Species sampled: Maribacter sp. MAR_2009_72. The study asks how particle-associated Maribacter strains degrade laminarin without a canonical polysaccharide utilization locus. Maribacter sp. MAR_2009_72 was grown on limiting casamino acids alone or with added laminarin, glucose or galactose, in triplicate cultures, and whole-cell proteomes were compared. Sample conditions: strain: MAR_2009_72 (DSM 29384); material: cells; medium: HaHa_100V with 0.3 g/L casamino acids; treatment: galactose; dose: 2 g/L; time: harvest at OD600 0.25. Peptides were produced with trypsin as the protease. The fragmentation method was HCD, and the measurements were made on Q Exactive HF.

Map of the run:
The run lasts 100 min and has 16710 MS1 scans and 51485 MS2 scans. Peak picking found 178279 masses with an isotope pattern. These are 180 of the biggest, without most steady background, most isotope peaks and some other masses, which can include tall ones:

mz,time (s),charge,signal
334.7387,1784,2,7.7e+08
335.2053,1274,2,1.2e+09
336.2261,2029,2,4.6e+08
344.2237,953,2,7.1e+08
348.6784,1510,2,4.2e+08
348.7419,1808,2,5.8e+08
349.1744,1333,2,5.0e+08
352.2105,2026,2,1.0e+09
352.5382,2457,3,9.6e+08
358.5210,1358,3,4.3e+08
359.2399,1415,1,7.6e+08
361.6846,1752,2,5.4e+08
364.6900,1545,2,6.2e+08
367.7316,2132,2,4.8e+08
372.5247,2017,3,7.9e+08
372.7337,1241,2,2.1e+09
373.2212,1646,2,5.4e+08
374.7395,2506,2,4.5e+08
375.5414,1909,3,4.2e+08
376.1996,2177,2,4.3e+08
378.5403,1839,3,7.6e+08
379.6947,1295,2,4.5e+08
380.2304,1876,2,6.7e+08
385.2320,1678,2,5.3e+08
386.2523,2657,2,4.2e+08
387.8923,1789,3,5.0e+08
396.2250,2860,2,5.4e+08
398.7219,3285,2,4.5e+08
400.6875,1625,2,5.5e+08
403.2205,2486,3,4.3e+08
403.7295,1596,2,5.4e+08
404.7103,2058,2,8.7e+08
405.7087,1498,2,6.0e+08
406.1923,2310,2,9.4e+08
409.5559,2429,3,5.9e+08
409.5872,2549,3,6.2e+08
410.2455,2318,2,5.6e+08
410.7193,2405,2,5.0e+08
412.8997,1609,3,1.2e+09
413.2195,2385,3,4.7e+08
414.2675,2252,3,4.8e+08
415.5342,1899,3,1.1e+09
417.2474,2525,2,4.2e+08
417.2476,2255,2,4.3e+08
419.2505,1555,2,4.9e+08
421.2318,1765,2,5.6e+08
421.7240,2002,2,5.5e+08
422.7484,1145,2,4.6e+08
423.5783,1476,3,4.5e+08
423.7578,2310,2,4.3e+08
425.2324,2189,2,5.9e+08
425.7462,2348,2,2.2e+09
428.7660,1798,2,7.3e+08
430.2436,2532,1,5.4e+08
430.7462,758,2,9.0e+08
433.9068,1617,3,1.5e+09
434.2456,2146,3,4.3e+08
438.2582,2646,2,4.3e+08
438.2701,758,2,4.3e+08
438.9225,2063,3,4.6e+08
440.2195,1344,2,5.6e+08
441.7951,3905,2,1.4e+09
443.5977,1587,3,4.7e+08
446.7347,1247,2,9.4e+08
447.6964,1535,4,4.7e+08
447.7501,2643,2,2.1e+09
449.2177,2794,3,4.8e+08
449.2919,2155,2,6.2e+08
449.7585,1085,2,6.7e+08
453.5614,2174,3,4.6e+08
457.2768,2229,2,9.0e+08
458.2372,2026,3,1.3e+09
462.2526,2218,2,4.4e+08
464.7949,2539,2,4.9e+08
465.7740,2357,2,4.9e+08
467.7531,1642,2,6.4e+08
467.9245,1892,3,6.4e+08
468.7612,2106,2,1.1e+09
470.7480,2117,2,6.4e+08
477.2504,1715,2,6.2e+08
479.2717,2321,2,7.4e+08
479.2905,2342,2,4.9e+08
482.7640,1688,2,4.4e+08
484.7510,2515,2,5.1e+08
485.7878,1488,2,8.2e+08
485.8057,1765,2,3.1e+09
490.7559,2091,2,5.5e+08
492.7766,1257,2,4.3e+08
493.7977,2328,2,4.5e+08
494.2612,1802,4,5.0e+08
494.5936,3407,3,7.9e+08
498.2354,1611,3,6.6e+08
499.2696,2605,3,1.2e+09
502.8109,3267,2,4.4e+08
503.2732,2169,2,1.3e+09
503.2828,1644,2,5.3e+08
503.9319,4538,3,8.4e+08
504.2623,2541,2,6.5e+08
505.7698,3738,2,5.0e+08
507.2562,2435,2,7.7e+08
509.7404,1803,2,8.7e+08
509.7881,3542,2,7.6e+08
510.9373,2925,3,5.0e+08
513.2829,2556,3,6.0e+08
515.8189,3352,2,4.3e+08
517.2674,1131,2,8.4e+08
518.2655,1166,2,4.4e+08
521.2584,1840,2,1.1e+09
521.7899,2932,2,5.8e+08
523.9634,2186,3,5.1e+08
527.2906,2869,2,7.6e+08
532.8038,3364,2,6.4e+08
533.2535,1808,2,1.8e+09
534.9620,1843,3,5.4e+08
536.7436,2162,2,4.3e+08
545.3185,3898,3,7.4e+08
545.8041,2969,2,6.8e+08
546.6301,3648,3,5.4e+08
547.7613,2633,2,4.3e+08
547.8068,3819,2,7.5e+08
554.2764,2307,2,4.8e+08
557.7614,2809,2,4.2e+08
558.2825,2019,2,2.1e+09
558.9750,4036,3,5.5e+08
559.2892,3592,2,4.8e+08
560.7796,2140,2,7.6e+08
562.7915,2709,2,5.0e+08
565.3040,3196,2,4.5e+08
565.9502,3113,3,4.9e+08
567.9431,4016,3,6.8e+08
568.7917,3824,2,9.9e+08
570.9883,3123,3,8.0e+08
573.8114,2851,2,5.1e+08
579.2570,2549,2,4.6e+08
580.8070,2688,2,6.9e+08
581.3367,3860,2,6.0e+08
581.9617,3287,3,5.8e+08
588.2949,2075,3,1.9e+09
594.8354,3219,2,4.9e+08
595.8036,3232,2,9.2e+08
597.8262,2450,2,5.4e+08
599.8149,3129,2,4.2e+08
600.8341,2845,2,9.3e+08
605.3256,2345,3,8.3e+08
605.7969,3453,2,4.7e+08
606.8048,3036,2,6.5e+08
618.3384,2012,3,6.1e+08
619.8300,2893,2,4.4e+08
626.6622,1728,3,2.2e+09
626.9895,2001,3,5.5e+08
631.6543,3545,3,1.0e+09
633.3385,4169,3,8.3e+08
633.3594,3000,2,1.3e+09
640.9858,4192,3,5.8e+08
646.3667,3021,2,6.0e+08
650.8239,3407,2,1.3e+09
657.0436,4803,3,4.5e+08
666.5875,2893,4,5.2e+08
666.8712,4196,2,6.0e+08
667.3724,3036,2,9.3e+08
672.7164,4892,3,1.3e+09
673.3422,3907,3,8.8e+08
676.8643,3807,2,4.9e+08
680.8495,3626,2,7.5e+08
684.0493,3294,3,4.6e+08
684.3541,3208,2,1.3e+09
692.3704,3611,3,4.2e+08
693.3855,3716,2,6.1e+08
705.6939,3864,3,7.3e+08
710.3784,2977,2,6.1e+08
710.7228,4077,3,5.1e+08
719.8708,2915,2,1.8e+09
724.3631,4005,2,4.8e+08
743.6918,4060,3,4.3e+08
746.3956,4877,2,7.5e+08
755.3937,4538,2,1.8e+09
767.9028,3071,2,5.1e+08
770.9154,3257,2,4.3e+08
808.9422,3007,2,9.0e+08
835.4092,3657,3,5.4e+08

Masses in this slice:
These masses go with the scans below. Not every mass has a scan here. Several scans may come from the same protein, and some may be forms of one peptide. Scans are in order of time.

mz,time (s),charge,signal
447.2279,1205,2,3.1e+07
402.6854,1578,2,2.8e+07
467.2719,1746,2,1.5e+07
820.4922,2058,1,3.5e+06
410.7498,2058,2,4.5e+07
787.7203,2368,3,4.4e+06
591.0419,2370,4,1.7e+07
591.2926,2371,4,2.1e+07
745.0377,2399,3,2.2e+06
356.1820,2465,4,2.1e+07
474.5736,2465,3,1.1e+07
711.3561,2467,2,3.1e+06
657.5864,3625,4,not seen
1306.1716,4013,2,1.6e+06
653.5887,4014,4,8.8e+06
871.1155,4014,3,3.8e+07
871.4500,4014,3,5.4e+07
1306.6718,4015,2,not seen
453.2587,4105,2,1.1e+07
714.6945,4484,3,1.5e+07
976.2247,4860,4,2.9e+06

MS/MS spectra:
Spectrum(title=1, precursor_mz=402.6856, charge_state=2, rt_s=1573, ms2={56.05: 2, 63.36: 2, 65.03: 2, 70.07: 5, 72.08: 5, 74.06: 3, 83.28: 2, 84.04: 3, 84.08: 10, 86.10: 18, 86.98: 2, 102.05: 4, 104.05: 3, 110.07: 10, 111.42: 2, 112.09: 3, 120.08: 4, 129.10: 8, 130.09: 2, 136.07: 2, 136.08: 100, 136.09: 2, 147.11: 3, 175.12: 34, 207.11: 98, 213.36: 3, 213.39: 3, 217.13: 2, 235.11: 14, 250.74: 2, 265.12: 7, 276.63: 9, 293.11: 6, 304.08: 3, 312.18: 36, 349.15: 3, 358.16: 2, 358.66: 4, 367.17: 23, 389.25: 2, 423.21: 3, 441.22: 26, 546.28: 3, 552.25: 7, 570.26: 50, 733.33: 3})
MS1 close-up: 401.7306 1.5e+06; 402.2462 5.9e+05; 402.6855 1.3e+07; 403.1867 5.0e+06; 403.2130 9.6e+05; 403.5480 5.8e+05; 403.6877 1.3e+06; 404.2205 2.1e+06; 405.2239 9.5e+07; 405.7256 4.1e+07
Ion assignments: nothing assigned
ID: no confident match

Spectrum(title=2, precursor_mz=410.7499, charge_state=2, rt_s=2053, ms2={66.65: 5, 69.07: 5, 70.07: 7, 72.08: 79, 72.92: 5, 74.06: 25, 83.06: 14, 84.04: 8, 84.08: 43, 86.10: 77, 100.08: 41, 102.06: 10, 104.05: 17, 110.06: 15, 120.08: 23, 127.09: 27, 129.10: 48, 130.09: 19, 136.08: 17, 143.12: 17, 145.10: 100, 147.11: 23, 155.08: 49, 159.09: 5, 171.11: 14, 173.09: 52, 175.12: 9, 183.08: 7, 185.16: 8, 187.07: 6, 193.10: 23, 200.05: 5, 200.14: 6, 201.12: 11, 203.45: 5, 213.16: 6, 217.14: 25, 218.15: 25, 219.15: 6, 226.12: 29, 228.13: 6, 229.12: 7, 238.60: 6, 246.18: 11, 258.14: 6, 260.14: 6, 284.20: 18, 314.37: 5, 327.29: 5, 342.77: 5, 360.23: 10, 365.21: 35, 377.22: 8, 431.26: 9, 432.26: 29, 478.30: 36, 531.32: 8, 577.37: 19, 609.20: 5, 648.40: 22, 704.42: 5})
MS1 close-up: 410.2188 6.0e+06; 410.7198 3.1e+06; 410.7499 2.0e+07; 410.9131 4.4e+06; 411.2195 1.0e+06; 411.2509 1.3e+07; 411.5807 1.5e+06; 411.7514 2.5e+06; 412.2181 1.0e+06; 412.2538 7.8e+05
Ion assignments:
* 147.11 = y1 +K
* 218.15 = y2 +A
* 365.21 = y3 +F
* 478.30 = y4 +L
* 577.37 = y5 +V
* 648.40 = y6 +A
* 173.09 = b2 +AT
* 129.10 = y1-18
* 130.09 = y1-17
* 200.14 = y2-18
* 201.12 = y2-17
* 155.08 = b2-18
* 226.12 = b3-18
* 145.10 = a2
* 143.12 = internal-AV-28
* 171.11 = internal-AV
* 185.16 = internal-VL-28
* 213.16 = internal-VL
* 284.20 = internal-AVL
* 360.23 = internal-VLF
* 431.26 = internal-AVLF
* 72.08 = imm(V)
* 74.06 = imm(T)
* 84.08 = imm(K-17)
* 86.10 = imm(L/I)
* 120.08 = imm(F)
ID: ATAVLFAK
Match confidence: very strong
Other contenders: nothing close

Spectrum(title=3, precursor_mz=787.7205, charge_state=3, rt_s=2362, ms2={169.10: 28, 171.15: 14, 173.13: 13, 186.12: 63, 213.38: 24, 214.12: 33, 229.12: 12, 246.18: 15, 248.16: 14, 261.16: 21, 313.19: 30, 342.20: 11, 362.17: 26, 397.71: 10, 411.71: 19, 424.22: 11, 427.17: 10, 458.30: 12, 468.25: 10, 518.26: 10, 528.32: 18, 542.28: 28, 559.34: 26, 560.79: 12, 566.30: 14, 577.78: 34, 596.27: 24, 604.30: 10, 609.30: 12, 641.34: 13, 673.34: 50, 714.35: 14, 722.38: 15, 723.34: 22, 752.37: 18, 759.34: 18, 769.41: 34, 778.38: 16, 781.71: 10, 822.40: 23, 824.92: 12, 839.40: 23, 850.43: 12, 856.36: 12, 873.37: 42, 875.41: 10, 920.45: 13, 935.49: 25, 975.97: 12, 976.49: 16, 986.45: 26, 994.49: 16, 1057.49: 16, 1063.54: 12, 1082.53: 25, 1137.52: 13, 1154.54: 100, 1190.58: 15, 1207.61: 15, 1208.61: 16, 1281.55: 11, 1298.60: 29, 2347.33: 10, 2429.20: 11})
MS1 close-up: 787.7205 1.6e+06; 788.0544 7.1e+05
Ion assignments:
* 261.16 = y2 +NK
* 424.22 = y3 +Y
* 596.27 = y5 +GD
* 759.34 = y6 +Y
* 873.37 = y7 +N
* 986.45 = y8 +L
* 1057.49 = y9 +A
* 1154.54 = y10 +P
* 577.78 = y10^2
* 1298.60 = y12 +GS
* 214.12 = b2 +NV
* 723.34 = b6
* 362.17 = b6^2
* 822.40 = b7 +V
* 411.71 = b7^2
* 935.49 = b8 +L
* 468.25 = b8^2
* 1063.54 = b9 +Q
* 560.79 = b10^2 +G
* 1207.61 = b11 +S
* 604.30 = b11^2
* 1137.52 = y10-17
* 875.41 = y16-18^2
* 1190.58 = b11-17
* 186.12 = a2
* 781.71 = precursor-18^3
* 169.10 = internal-PA
* 229.12 = internal-EV
* 342.20 = internal-EVL
ID: NVKDHEVLQGSPALNYGDYNK
Match confidence: very strong
Other contenders: nothing close

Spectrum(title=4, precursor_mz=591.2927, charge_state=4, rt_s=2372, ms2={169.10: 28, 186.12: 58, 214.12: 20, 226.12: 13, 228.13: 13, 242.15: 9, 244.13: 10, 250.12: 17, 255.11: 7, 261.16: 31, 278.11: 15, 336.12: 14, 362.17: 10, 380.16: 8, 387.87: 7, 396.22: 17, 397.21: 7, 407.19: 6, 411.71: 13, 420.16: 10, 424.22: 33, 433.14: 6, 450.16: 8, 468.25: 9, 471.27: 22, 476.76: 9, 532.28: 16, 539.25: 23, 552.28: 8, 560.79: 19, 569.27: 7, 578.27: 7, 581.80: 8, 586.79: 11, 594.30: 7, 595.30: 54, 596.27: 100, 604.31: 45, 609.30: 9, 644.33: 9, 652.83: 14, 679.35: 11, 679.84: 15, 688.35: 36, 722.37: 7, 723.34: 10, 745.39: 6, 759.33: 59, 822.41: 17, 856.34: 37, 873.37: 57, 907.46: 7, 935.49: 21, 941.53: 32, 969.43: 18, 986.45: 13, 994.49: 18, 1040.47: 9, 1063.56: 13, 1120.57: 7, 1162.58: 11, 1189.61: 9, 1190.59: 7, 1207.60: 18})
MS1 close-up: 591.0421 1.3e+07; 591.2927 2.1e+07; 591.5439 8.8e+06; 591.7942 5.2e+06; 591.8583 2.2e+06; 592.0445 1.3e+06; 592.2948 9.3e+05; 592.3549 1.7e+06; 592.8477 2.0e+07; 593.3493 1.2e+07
Ion assignments:
* 261.16 = y2 +NK
* 424.22 = y3 +Y
* 539.25 = y4 +D
* 596.27 = y5 +G
* 759.33 = y6 +Y
* 380.16 = y6^2
* 873.37 = y7 +N
* 986.45 = y8 +L
* 214.12 = b2 +NV
* 594.30 = b5 +KDH
* 723.34 = b6 +E
* 362.17 = b6^2
* 822.41 = b7 +V
* 411.71 = b7^2
* 935.49 = b8 +L
* 468.25 = b8^2
* 1063.56 = b9 +Q
* 532.28 = b9^2
* 1120.57 = b10 +G
* 560.79 = b10^2
* 1207.60 = b11 +S
* 604.31 = b11^2
* 652.83 = b12^2 +P
* 688.35 = b13^2 +A
* 244.13 = y2-17
* 407.19 = y3-17
* 856.34 = y7-17
* 969.43 = y8-17
* 1040.47 = y9-17
* 569.27 = y10-17^2
* 552.28 = b10-17^2
* 595.30 = b11-18^2
* 679.35 = b13-18^2
* 679.84 = b13-17^2
* 186.12 = a2
* 586.79 = precursor-17^4
* 169.10 = internal-PA
* 228.13 = internal-LN
* 242.15 = internal-LQ
* 250.12 = internal-NY-28
* 278.11 = internal-NY
* 336.12 = internal-YGD
* 396.22 = internal-PALN
* 450.16 = internal-NYGD
ID: NVKDHEVLQGSPALNYGDYNK as its M+1 isotope
Match confidence: very strong
Other contenders: nothing close

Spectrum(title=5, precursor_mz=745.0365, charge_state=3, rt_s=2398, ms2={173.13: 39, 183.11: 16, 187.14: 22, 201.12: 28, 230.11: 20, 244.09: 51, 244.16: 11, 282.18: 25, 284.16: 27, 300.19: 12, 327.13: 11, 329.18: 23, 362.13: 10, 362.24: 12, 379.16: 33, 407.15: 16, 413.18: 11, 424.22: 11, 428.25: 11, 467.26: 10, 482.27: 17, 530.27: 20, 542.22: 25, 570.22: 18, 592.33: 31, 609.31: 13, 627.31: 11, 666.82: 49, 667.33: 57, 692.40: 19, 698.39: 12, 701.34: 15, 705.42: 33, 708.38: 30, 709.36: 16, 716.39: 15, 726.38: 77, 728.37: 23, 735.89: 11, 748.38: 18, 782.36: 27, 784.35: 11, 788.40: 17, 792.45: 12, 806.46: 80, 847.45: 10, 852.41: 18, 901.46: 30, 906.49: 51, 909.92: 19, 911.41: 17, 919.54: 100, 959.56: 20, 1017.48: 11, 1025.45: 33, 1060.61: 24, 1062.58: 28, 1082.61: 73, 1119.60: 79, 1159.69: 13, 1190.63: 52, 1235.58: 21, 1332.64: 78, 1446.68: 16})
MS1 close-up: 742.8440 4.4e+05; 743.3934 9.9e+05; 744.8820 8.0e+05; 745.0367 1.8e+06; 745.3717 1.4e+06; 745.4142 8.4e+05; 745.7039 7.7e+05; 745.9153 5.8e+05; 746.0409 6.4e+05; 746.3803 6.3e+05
Ion assignments:
* 424.22 = y3 +NYK
* 667.33 = y6 +GSV
* 782.36 = y7 +D
* 911.41 = y8 +E
* 1025.45 = y9 +N
* 1235.58 = y11 +PL
* 1332.64 = y12 +P
* 666.82 = y12^2
* 1446.68 = y13 +N
* 852.41 = y15^2 +EK
* 909.92 = y16^2 +D
* 201.12 = b2 +VT
* 901.46 = b8
* 726.38 = b13^2
* 183.11 = b2-18
* 284.16 = b3-18
* 1190.63 = b11-18
* 173.13 = a2
ID: VTTLDEKNPPLNEDGSVNYK
Match confidence: very strong
Other contenders: nothing close
Apparently also in the isolation window: AGDYYLTITESKK (2+), giving b3 244.09, y3 362.24, b4 407.15, b5 570.22, y7 806.46, y8 919.54, y9 1082.61

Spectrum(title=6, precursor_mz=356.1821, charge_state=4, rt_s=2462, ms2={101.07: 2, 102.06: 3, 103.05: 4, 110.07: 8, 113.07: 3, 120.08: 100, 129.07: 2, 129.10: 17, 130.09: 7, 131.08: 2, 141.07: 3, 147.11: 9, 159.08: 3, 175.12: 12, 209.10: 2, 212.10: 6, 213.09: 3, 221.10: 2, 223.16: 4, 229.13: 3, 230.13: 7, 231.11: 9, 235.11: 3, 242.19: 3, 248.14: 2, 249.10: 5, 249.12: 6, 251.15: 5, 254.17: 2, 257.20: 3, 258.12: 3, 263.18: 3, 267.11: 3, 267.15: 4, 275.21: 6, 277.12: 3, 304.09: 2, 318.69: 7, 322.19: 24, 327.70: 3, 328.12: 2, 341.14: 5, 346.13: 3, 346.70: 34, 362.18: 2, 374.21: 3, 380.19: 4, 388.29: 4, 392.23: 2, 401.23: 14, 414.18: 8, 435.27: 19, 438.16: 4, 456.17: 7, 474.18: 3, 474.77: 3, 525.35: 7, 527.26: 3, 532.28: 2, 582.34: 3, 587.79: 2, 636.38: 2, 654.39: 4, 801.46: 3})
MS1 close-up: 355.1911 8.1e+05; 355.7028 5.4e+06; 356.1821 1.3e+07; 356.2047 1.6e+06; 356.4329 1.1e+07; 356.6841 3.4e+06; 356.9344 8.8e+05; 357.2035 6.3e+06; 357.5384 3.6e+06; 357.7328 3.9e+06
Ion assignments:
* 147.11 = y1 +K
* 275.21 = y2 +K
* 388.29 = y3 +I
* 525.35 = y4 +H
* 263.18 = y4^2
* 654.39 = y5 +E
* 327.70 = y5^2
* 801.46 = y6 +F
* 401.23 = y6^2
* 474.77 = y7^2 +F
* 532.28 = y8^2 +D
* 129.07 = b2 +AG
* 474.18 = b5 +TED
* 129.10 = y1-18
* 130.09 = y1-17
* 257.20 = y2-18
* 636.38 = y5-18
* 318.69 = y5-18^2
* 392.23 = y6-18^2
* 587.79 = y9-18^2
* 212.10 = b3-18
* 341.14 = b4-18
* 456.17 = b5-18
* 101.07 = a2
* 131.08 = internal-GT-28
* 141.07 = internal-GT-18
* 159.08 = internal-GT
* 223.16 = internal-HI-28
* 242.19 = internal-IK
* 249.12 = internal-FE-28
* 251.15 = internal-HI
* 267.11 = internal-EH
* 277.12 = internal-FE
* 346.13 = internal-TED
* 362.18 = internal-EHI-18
* 380.19 = internal-EHI
* 414.18 = internal-FEH
* 527.26 = internal-FEHI
* 102.06 = imm(E)
* 110.07 = imm(H)
* 120.08 = imm(F)
ID: AGTEDFFEHIKK
Match confidence: very strong
Other contenders: nothing close

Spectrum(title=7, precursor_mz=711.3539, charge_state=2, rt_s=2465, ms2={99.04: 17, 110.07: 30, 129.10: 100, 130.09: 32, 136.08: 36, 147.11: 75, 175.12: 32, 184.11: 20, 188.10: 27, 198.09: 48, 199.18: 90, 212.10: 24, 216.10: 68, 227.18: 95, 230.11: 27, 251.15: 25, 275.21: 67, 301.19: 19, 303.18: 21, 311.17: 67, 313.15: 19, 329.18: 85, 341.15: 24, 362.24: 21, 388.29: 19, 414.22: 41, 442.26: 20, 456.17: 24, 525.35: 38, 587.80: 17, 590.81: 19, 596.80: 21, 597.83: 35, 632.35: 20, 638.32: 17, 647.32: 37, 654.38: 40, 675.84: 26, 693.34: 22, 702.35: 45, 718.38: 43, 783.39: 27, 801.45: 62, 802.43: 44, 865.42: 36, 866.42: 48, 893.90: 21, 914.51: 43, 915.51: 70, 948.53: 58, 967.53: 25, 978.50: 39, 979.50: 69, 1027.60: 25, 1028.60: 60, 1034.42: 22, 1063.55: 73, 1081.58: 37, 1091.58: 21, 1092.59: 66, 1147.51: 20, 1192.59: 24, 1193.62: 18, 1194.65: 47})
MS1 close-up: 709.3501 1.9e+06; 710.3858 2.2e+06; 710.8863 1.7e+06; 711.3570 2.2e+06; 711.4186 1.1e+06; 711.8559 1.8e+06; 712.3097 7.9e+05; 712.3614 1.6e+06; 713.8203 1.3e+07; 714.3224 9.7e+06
The same neutral mass as scan 6, at another charge and at about the same time. The peaks in common include that scan's y1, y2, y3, y4, y5 and y6.
Ion assignments:
* 147.11 = y1 +K
* 275.21 = y2 +K
* 388.29 = y3 +I
* 525.35 = y4 +H
* 654.38 = y5 +E
* 801.45 = y6 +F
* 948.53 = y7 +F
* 1063.55 = y8 +D
* 1192.59 = y9 +E
* 596.80 = y9^2
* 647.32 = y10^2 +T
* 675.84 = y11^2 +G
* 230.11 = b3 +AGT
* 1034.42 = b9
* 1147.51 = b10 +I
* 129.10 = y1-18
* 130.09 = y1-17
* 587.80 = y9-18^2
* 638.32 = y10-18^2
* 212.10 = b3-18
* 341.15 = b4-18
* 456.17 = b5-18
* 702.35 = precursor-18^2
* 110.07 = imm(H)
ID: AGTEDFFEHIKK
Match confidence: very strong
Other contenders: nothing close

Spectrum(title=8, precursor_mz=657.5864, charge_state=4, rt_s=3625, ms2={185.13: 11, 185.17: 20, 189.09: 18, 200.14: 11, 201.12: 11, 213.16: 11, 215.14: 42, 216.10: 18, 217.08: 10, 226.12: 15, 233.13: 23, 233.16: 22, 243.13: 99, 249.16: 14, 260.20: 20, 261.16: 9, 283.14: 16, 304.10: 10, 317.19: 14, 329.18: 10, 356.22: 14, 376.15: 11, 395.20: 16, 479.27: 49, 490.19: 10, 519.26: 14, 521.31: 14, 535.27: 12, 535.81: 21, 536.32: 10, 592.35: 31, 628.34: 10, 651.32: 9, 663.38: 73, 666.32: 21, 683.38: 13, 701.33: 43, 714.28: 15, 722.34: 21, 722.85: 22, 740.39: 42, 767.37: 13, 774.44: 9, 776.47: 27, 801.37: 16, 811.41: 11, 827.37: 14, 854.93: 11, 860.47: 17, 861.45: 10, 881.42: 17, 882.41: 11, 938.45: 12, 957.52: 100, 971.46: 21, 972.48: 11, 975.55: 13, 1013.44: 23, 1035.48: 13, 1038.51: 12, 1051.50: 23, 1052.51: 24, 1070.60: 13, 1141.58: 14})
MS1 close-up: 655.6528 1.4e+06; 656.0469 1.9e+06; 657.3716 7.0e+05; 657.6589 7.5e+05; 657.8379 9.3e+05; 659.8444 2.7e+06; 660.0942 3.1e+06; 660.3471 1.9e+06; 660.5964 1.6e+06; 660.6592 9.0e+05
Ion assignments:
* 260.20 = y2 +LK
* 521.31 = y4 +NF
* 261.16 = y4^2
* 592.35 = y5 +A
* 663.38 = y6 +A
* 776.47 = y7 +I
* 975.55 = y10 +GAA
* 666.32 = b14-18^2
* 882.41 = b19-17^2
ID: GIENTSGPLGQGHTM(ox)GVGAAIAANFLK
Match confidence: weak
Other contenders: nothing close

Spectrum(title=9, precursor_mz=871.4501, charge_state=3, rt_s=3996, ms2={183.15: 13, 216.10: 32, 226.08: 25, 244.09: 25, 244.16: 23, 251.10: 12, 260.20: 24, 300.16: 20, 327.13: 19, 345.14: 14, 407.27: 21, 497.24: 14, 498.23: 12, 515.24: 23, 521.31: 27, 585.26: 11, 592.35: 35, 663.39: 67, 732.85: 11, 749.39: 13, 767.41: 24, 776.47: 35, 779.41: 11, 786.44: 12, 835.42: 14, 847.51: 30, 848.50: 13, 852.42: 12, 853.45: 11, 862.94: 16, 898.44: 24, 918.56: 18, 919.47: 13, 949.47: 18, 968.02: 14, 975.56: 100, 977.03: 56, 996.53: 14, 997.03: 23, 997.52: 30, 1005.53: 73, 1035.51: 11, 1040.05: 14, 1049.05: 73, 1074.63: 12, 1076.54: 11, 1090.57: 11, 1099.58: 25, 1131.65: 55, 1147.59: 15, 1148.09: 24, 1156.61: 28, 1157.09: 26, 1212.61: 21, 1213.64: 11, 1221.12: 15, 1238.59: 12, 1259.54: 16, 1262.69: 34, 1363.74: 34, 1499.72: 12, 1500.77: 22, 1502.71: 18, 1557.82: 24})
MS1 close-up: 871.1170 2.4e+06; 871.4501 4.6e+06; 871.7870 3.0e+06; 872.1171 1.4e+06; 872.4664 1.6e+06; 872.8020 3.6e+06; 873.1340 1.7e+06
Ion assignments:
* 260.20 = y2 +LK
* 407.27 = y3 +F
* 521.31 = y4 +N
* 592.35 = y5 +A
* 663.39 = y6 +A
* 776.47 = y7 +I
* 847.51 = y8 +A
* 975.56 = y10 +GA
* 1074.63 = y11 +V
* 1131.65 = y12 +G
* 1262.69 = y13 +M
* 1363.74 = y14 +T
* 1557.82 = y16 +GH
* 779.41 = y16^2
* 977.03 = y20^2
* 1005.53 = y21^2 +G
* 1049.05 = y22^2 +S
* 1099.58 = y23^2 +T
* 1221.12 = y25^2 +EN
* 300.16 = b3 +GIE
* 515.24 = b5 +NT
* 862.94 = y18-18^2
* 968.02 = y20-18^2
* 996.53 = y21-18^2
* 997.03 = y21-17^2
* 1040.05 = y22-18^2
* 1090.57 = y23-18^2
* 1147.59 = y24-18^2
* 1148.09 = y24-17^2
* 1212.61 = y25-17^2
* 497.24 = b5-18
* 498.23 = b5-17
* 585.26 = b6-17
* 216.10 = internal-NT
* 226.08 = internal-EN-18
* 244.09 = internal-EN
* 327.13 = internal-ENT-18
* 345.14 = internal-ENT
ID: GIENTSGPLGQGHTMGVGAAIAANFLK as its M+1 isotope
Match confidence: very strong
Other contenders: nothing close

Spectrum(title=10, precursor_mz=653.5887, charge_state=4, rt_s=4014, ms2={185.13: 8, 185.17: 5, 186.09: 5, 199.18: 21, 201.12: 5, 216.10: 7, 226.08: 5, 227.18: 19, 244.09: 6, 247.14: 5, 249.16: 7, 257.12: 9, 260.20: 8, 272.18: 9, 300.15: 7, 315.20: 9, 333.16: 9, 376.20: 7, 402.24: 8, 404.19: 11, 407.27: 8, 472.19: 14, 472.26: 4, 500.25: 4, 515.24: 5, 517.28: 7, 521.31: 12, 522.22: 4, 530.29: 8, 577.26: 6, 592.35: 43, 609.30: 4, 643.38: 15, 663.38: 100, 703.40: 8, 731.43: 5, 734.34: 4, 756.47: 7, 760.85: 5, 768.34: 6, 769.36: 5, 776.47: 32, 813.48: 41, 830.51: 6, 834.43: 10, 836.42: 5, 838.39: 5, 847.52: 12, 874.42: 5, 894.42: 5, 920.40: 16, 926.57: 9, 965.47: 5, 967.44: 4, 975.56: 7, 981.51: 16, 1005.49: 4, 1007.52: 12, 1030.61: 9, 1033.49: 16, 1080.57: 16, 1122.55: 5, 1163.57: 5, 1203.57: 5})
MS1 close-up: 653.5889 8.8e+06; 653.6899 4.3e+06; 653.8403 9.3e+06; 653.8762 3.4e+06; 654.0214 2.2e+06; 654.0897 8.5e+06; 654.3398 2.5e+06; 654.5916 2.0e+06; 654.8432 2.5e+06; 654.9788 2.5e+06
Ion assignments:
* 260.20 = y2 +LK
* 407.27 = y3 +F
* 521.31 = y4 +N
* 592.35 = y5 +A
* 663.38 = y6 +A
* 776.47 = y7 +I
* 975.56 = y10 +GAA
* 300.15 = b3 +GIE
* 515.24 = b5 +NT
* 769.36 = b16^2
* 834.43 = y17-18^2
* 838.39 = b18-18^2
* 874.42 = b19-17^2
* 257.12 = internal-AAN
* 333.16 = internal-ANF
* 404.19 = internal-AANF
ID: GIENTSGPLGQGHTMGVGAAIAANFLK
Match confidence: strong
Other contenders: nothing close

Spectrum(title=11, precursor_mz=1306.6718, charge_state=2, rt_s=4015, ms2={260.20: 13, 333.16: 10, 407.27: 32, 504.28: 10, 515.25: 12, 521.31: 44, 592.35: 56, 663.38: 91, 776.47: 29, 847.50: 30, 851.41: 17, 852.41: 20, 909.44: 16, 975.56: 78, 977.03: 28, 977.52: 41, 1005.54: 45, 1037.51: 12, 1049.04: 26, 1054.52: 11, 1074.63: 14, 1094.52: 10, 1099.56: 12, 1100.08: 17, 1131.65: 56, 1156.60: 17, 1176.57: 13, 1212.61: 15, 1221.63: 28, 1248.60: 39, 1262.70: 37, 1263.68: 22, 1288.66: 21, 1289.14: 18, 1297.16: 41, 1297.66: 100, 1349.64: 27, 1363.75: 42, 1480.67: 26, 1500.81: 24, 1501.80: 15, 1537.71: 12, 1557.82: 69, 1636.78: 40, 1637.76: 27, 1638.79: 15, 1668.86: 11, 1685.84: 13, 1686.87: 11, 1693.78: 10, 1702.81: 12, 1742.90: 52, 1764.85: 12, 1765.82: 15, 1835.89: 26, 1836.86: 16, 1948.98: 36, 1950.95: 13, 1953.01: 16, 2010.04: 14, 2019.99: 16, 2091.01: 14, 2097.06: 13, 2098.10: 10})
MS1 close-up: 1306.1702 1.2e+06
Ion assignments:
* 260.20 = y2 +LK
* 407.27 = y3 +F
* 521.31 = y4 +N
* 592.35 = y5 +A
* 663.38 = y6 +A
* 776.47 = y7 +I
* 847.50 = y8 +A
* 975.56 = y10 +GA
* 1074.63 = y11 +V
* 1131.65 = y12 +G
* 1262.70 = y13 +M
* 1363.75 = y14 +T
* 1500.81 = y15 +H
* 1557.82 = y16 +G
* 1742.90 = y18 +GQ
* 1953.01 = y20 +PL
* 977.03 = y20^2
* 2010.04 = y21 +G
* 1005.54 = y21^2
* 2097.06 = y22 +S
* 1049.04 = y22^2
* 1099.56 = y23^2 +T
* 1156.60 = y24^2 +N
* 515.25 = b5
* 1054.52 = b11
* 1248.60 = b13 +GH
* 1349.64 = b14 +T
* 1480.67 = b15 +M
* 1537.71 = b16 +G
* 1636.78 = b17 +V
* 1693.78 = b18 +G
* 1764.85 = b19 +A
* 1835.89 = b20 +A
* 1948.98 = b21 +I
* 2019.99 = b22 +A
* 2091.01 = b23 +A
* 1176.57 = b25^2 +NF
* 504.28 = y4-17
* 1668.86 = y17-17
* 1212.61 = y25-17^2
* 851.41 = b9-18
* 852.41 = b9-17
* 909.44 = b10-17
* 1037.51 = b11-17
* 1094.52 = b12-17
* 1297.16 = precursor-18^2
* 1297.66 = precursor-17^2
* 333.16 = internal-ANF
* 977.52 = y20^2 iso1
ID: GIENTSGPLGQGHTMGVGAAIAANFLK as its M+1 isotope
Match confidence: very strong
Other contenders: nothing close

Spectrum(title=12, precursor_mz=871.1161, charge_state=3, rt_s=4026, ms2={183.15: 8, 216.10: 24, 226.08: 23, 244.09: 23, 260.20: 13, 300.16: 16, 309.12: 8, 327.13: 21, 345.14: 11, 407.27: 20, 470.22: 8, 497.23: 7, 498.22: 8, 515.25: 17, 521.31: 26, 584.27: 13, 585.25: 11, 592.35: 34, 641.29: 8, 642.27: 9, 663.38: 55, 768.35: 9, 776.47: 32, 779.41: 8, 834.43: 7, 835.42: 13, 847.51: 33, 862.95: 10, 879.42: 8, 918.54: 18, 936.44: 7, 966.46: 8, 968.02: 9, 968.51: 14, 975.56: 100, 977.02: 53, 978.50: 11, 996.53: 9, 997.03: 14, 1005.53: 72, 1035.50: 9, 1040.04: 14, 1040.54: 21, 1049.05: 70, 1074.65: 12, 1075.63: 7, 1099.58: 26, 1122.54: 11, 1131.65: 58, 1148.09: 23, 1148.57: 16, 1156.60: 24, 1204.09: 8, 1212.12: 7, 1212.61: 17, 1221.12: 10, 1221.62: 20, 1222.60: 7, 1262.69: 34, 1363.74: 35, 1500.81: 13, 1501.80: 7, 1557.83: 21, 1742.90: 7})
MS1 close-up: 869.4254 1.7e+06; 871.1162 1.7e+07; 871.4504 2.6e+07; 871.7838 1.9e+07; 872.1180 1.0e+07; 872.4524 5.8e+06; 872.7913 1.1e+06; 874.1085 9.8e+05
The same neutral mass as scan 10, in a different charge state and at about the same time. Recurring here: that scan's b5, y2, y3, y4, y5, y6, y7 and y10.
Ion assignments:
* 260.20 = y2 +LK
* 407.27 = y3 +F
* 521.31 = y4 +N
* 592.35 = y5 +A
* 663.38 = y6 +A
* 776.47 = y7 +I
* 847.51 = y8 +A
* 918.54 = y9 +A
* 975.56 = y10 +G
* 1131.65 = y12 +GV
* 1262.69 = y13 +M
* 1363.74 = y14 +T
* 1500.81 = y15 +H
* 1557.83 = y16 +G
* 779.41 = y16^2
* 1742.90 = y18 +GQ
* 977.02 = y20^2 +PL
* 1005.53 = y21^2 +G
* 1049.05 = y22^2 +S
* 1099.58 = y23^2 +T
* 1156.60 = y24^2 +N
* 1221.12 = y25^2 +E
* 300.16 = b3 +GIE
* 515.25 = b5 +NT
* 862.95 = y18-18^2
* 968.02 = y20-18^2
* 968.51 = y20-17^2
* 996.53 = y21-18^2
* 997.03 = y21-17^2
* 1040.04 = y22-18^2
* 1040.54 = y22-17^2
* 1148.09 = y24-17^2
* 1212.12 = y25-18^2
* 1212.61 = y25-17^2
* 497.23 = b5-18
* 498.22 = b5-17
* 584.27 = b6-18
* 585.25 = b6-17
* 641.29 = b7-18
* 642.27 = b7-17
* 216.10 = internal-NT
* 226.08 = internal-EN-18
* 244.09 = internal-EN
* 327.13 = internal-ENT-18
* 345.14 = internal-ENT
* 1221.62 = y25^2 iso1
ID: GIENTSGPLGQGHTMGVGAAIAANFLK
Match confidence: very strong
Other contenders: nothing close

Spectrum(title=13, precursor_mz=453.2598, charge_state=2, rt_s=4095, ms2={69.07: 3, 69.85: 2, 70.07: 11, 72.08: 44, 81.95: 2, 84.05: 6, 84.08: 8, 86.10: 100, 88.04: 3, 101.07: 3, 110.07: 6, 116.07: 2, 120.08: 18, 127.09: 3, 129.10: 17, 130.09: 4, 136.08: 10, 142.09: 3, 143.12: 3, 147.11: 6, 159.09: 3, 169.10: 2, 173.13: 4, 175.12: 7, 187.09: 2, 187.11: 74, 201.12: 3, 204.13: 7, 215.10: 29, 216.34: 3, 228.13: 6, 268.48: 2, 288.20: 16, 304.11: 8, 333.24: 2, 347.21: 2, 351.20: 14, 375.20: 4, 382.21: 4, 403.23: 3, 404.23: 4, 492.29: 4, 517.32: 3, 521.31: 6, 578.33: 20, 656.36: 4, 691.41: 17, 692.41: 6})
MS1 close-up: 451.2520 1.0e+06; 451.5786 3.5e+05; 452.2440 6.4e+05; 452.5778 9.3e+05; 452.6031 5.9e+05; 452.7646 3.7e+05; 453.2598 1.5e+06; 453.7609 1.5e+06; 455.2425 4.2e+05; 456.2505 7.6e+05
Ion assignments:
* 147.11 = y1 +K
* 204.13 = y2 +G
* 351.20 = y3 +F
* 521.31 = y5 +GL
* 578.33 = y6 +G
* 691.41 = y7 +L
* 215.10 = b2 +DV
* 129.10 = y1-18
* 130.09 = y1-17
* 88.04 = a1
* 187.11 = a2
* 228.13 = internal-LGG
* 375.20 = internal-GGLF
* 72.08 = imm(V)
* 84.08 = imm(K-17)
* 86.10 = imm(L/I)
* 120.08 = imm(F)
ID: DVLGGLFGK
Match confidence: very strong
Other contenders: nothing close

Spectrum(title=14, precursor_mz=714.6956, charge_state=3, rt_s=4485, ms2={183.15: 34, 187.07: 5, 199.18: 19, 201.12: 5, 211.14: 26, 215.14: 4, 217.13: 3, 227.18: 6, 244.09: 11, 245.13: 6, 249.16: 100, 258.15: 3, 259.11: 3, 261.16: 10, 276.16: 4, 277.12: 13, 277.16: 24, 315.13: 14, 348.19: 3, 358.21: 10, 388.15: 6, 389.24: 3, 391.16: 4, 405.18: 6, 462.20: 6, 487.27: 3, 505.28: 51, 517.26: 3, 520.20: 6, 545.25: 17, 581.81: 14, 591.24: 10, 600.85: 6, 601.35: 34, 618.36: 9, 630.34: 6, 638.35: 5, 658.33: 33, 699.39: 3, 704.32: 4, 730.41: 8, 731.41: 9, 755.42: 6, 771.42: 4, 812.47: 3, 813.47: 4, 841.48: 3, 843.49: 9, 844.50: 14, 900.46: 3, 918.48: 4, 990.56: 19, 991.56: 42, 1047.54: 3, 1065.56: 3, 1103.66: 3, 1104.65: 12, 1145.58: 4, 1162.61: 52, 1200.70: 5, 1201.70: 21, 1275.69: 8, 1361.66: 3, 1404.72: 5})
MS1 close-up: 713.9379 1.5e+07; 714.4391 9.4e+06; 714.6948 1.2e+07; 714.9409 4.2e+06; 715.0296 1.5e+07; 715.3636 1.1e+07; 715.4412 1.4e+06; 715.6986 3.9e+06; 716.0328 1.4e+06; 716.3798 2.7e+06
Ion assignments:
* 261.16 = y2 +NK
* 505.28 = y4 +PF
* 618.36 = y5 +I
* 755.42 = y6 +H
* 918.48 = y7 +Y
* 1065.56 = y8 +F
* 1162.61 = y9 +P
* 581.81 = y9^2
* 1275.69 = y10 +I
* 638.35 = y10^2
* 1404.72 = y11 +E
* 277.16 = b2 +YI
* 348.19 = b3 +A
* 487.27 = y4-18
* 1145.58 = y9-17
* 249.16 = a2
* 315.13 = internal-ADQ
* 358.21 = internal-IPF
* 391.16 = internal-DQF
* 405.18 = internal-QFE
* 462.20 = internal-ADQF
* 520.20 = internal-DQFE
* 545.25 = internal-PFYH
* 658.33 = internal-PFYHI
ID: YIADQFEIPFYHIPFNK
Match confidence: very strong
Other contenders: nothing close
Apparently also in the isolation window: LIPLFINNIIEK (2+), giving b2 227.18, y2 276.16, y3 389.24, y6 730.41, y7 843.49, y8 990.56, y10 1200.70

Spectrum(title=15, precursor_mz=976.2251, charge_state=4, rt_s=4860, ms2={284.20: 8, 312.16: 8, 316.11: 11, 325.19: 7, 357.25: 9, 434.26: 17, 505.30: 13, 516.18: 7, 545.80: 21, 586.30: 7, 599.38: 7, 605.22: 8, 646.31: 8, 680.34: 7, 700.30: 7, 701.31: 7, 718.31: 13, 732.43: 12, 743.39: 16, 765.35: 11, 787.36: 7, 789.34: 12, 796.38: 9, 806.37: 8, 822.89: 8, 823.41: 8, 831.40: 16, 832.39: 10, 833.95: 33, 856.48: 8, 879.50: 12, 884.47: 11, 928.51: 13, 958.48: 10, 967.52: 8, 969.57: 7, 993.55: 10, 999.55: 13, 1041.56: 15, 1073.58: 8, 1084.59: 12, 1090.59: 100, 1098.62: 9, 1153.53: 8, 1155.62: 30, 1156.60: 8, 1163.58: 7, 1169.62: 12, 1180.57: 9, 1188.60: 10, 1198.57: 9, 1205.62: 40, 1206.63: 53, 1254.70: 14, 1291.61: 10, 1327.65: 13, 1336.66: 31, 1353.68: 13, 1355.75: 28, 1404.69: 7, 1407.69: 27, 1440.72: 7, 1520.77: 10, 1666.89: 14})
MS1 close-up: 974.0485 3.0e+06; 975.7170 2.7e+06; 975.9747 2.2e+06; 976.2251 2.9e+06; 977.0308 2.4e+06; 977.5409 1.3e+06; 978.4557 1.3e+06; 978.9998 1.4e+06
Ion assignments:
* 434.26 = y4
* 505.30 = y5 +A
* 732.43 = y7 +NL
* 879.50 = y8 +F
* 993.55 = y9 +N
* 1090.59 = y10 +P
* 545.80 = y10^2
* 1205.62 = y11 +D
* 1336.66 = y12 +M
* 1407.69 = y13 +A
* 1520.77 = y14 +L
* 284.20 = b3 +GLI
* 1291.61 = b11
* 646.31 = b11^2
* 1404.69 = b12 +I
* 831.40 = b15^2 +DAA
* 1073.58 = y10-17
* 1188.60 = y11-17
* 787.36 = b14-17^2
* 822.89 = b15-17^2
* 316.11 = internal-DEA
* 586.30 = internal-PNFNL
* 1206.63 = y11 iso1
ID: GLIQYNMDKNNIDAAIASMDEALAMDPNFNLASLSK as its M+3 isotope
Match confidence: strong
Other contenders: nothing close

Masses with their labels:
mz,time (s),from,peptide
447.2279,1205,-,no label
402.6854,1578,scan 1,no label
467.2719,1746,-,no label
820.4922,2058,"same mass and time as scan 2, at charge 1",ATAVLFAK
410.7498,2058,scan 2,ATAVLFAK
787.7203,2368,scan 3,NVKDHEVLQGSPALNYGDYNK
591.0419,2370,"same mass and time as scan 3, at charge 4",NVKDHEVLQGSPALNYGDYNK
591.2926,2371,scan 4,NVKDHEVLQGSPALNYGDYNK as its M+1 isotope
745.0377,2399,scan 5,VTTLDEKNPPLNEDGSVNYK
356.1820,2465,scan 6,AGTEDFFEHIKK
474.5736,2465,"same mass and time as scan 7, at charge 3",AGTEDFFEHIKK
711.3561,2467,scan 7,AGTEDFFEHIKK
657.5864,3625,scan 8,GIENTSGPLGQGHTM(ox)GVGAAIAANFLK (uncertain)
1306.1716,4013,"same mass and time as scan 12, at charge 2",GIENTSGPLGQGHTMGVGAAIAANFLK
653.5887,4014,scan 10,GIENTSGPLGQGHTMGVGAAIAANFLK
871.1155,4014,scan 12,GIENTSGPLGQGHTMGVGAAIAANFLK
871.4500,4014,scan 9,GIENTSGPLGQGHTMGVGAAIAANFLK as its M+1 isotope
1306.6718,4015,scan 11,GIENTSGPLGQGHTMGVGAAIAANFLK as its M+1 isotope
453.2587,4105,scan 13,DVLGGLFGK
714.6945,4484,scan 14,YIADQFEIPFYHIPFNK
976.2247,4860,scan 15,GLIQYNMDKNNIDAAIASMDEALAMDPNFNLASLSK as its M+3 isotope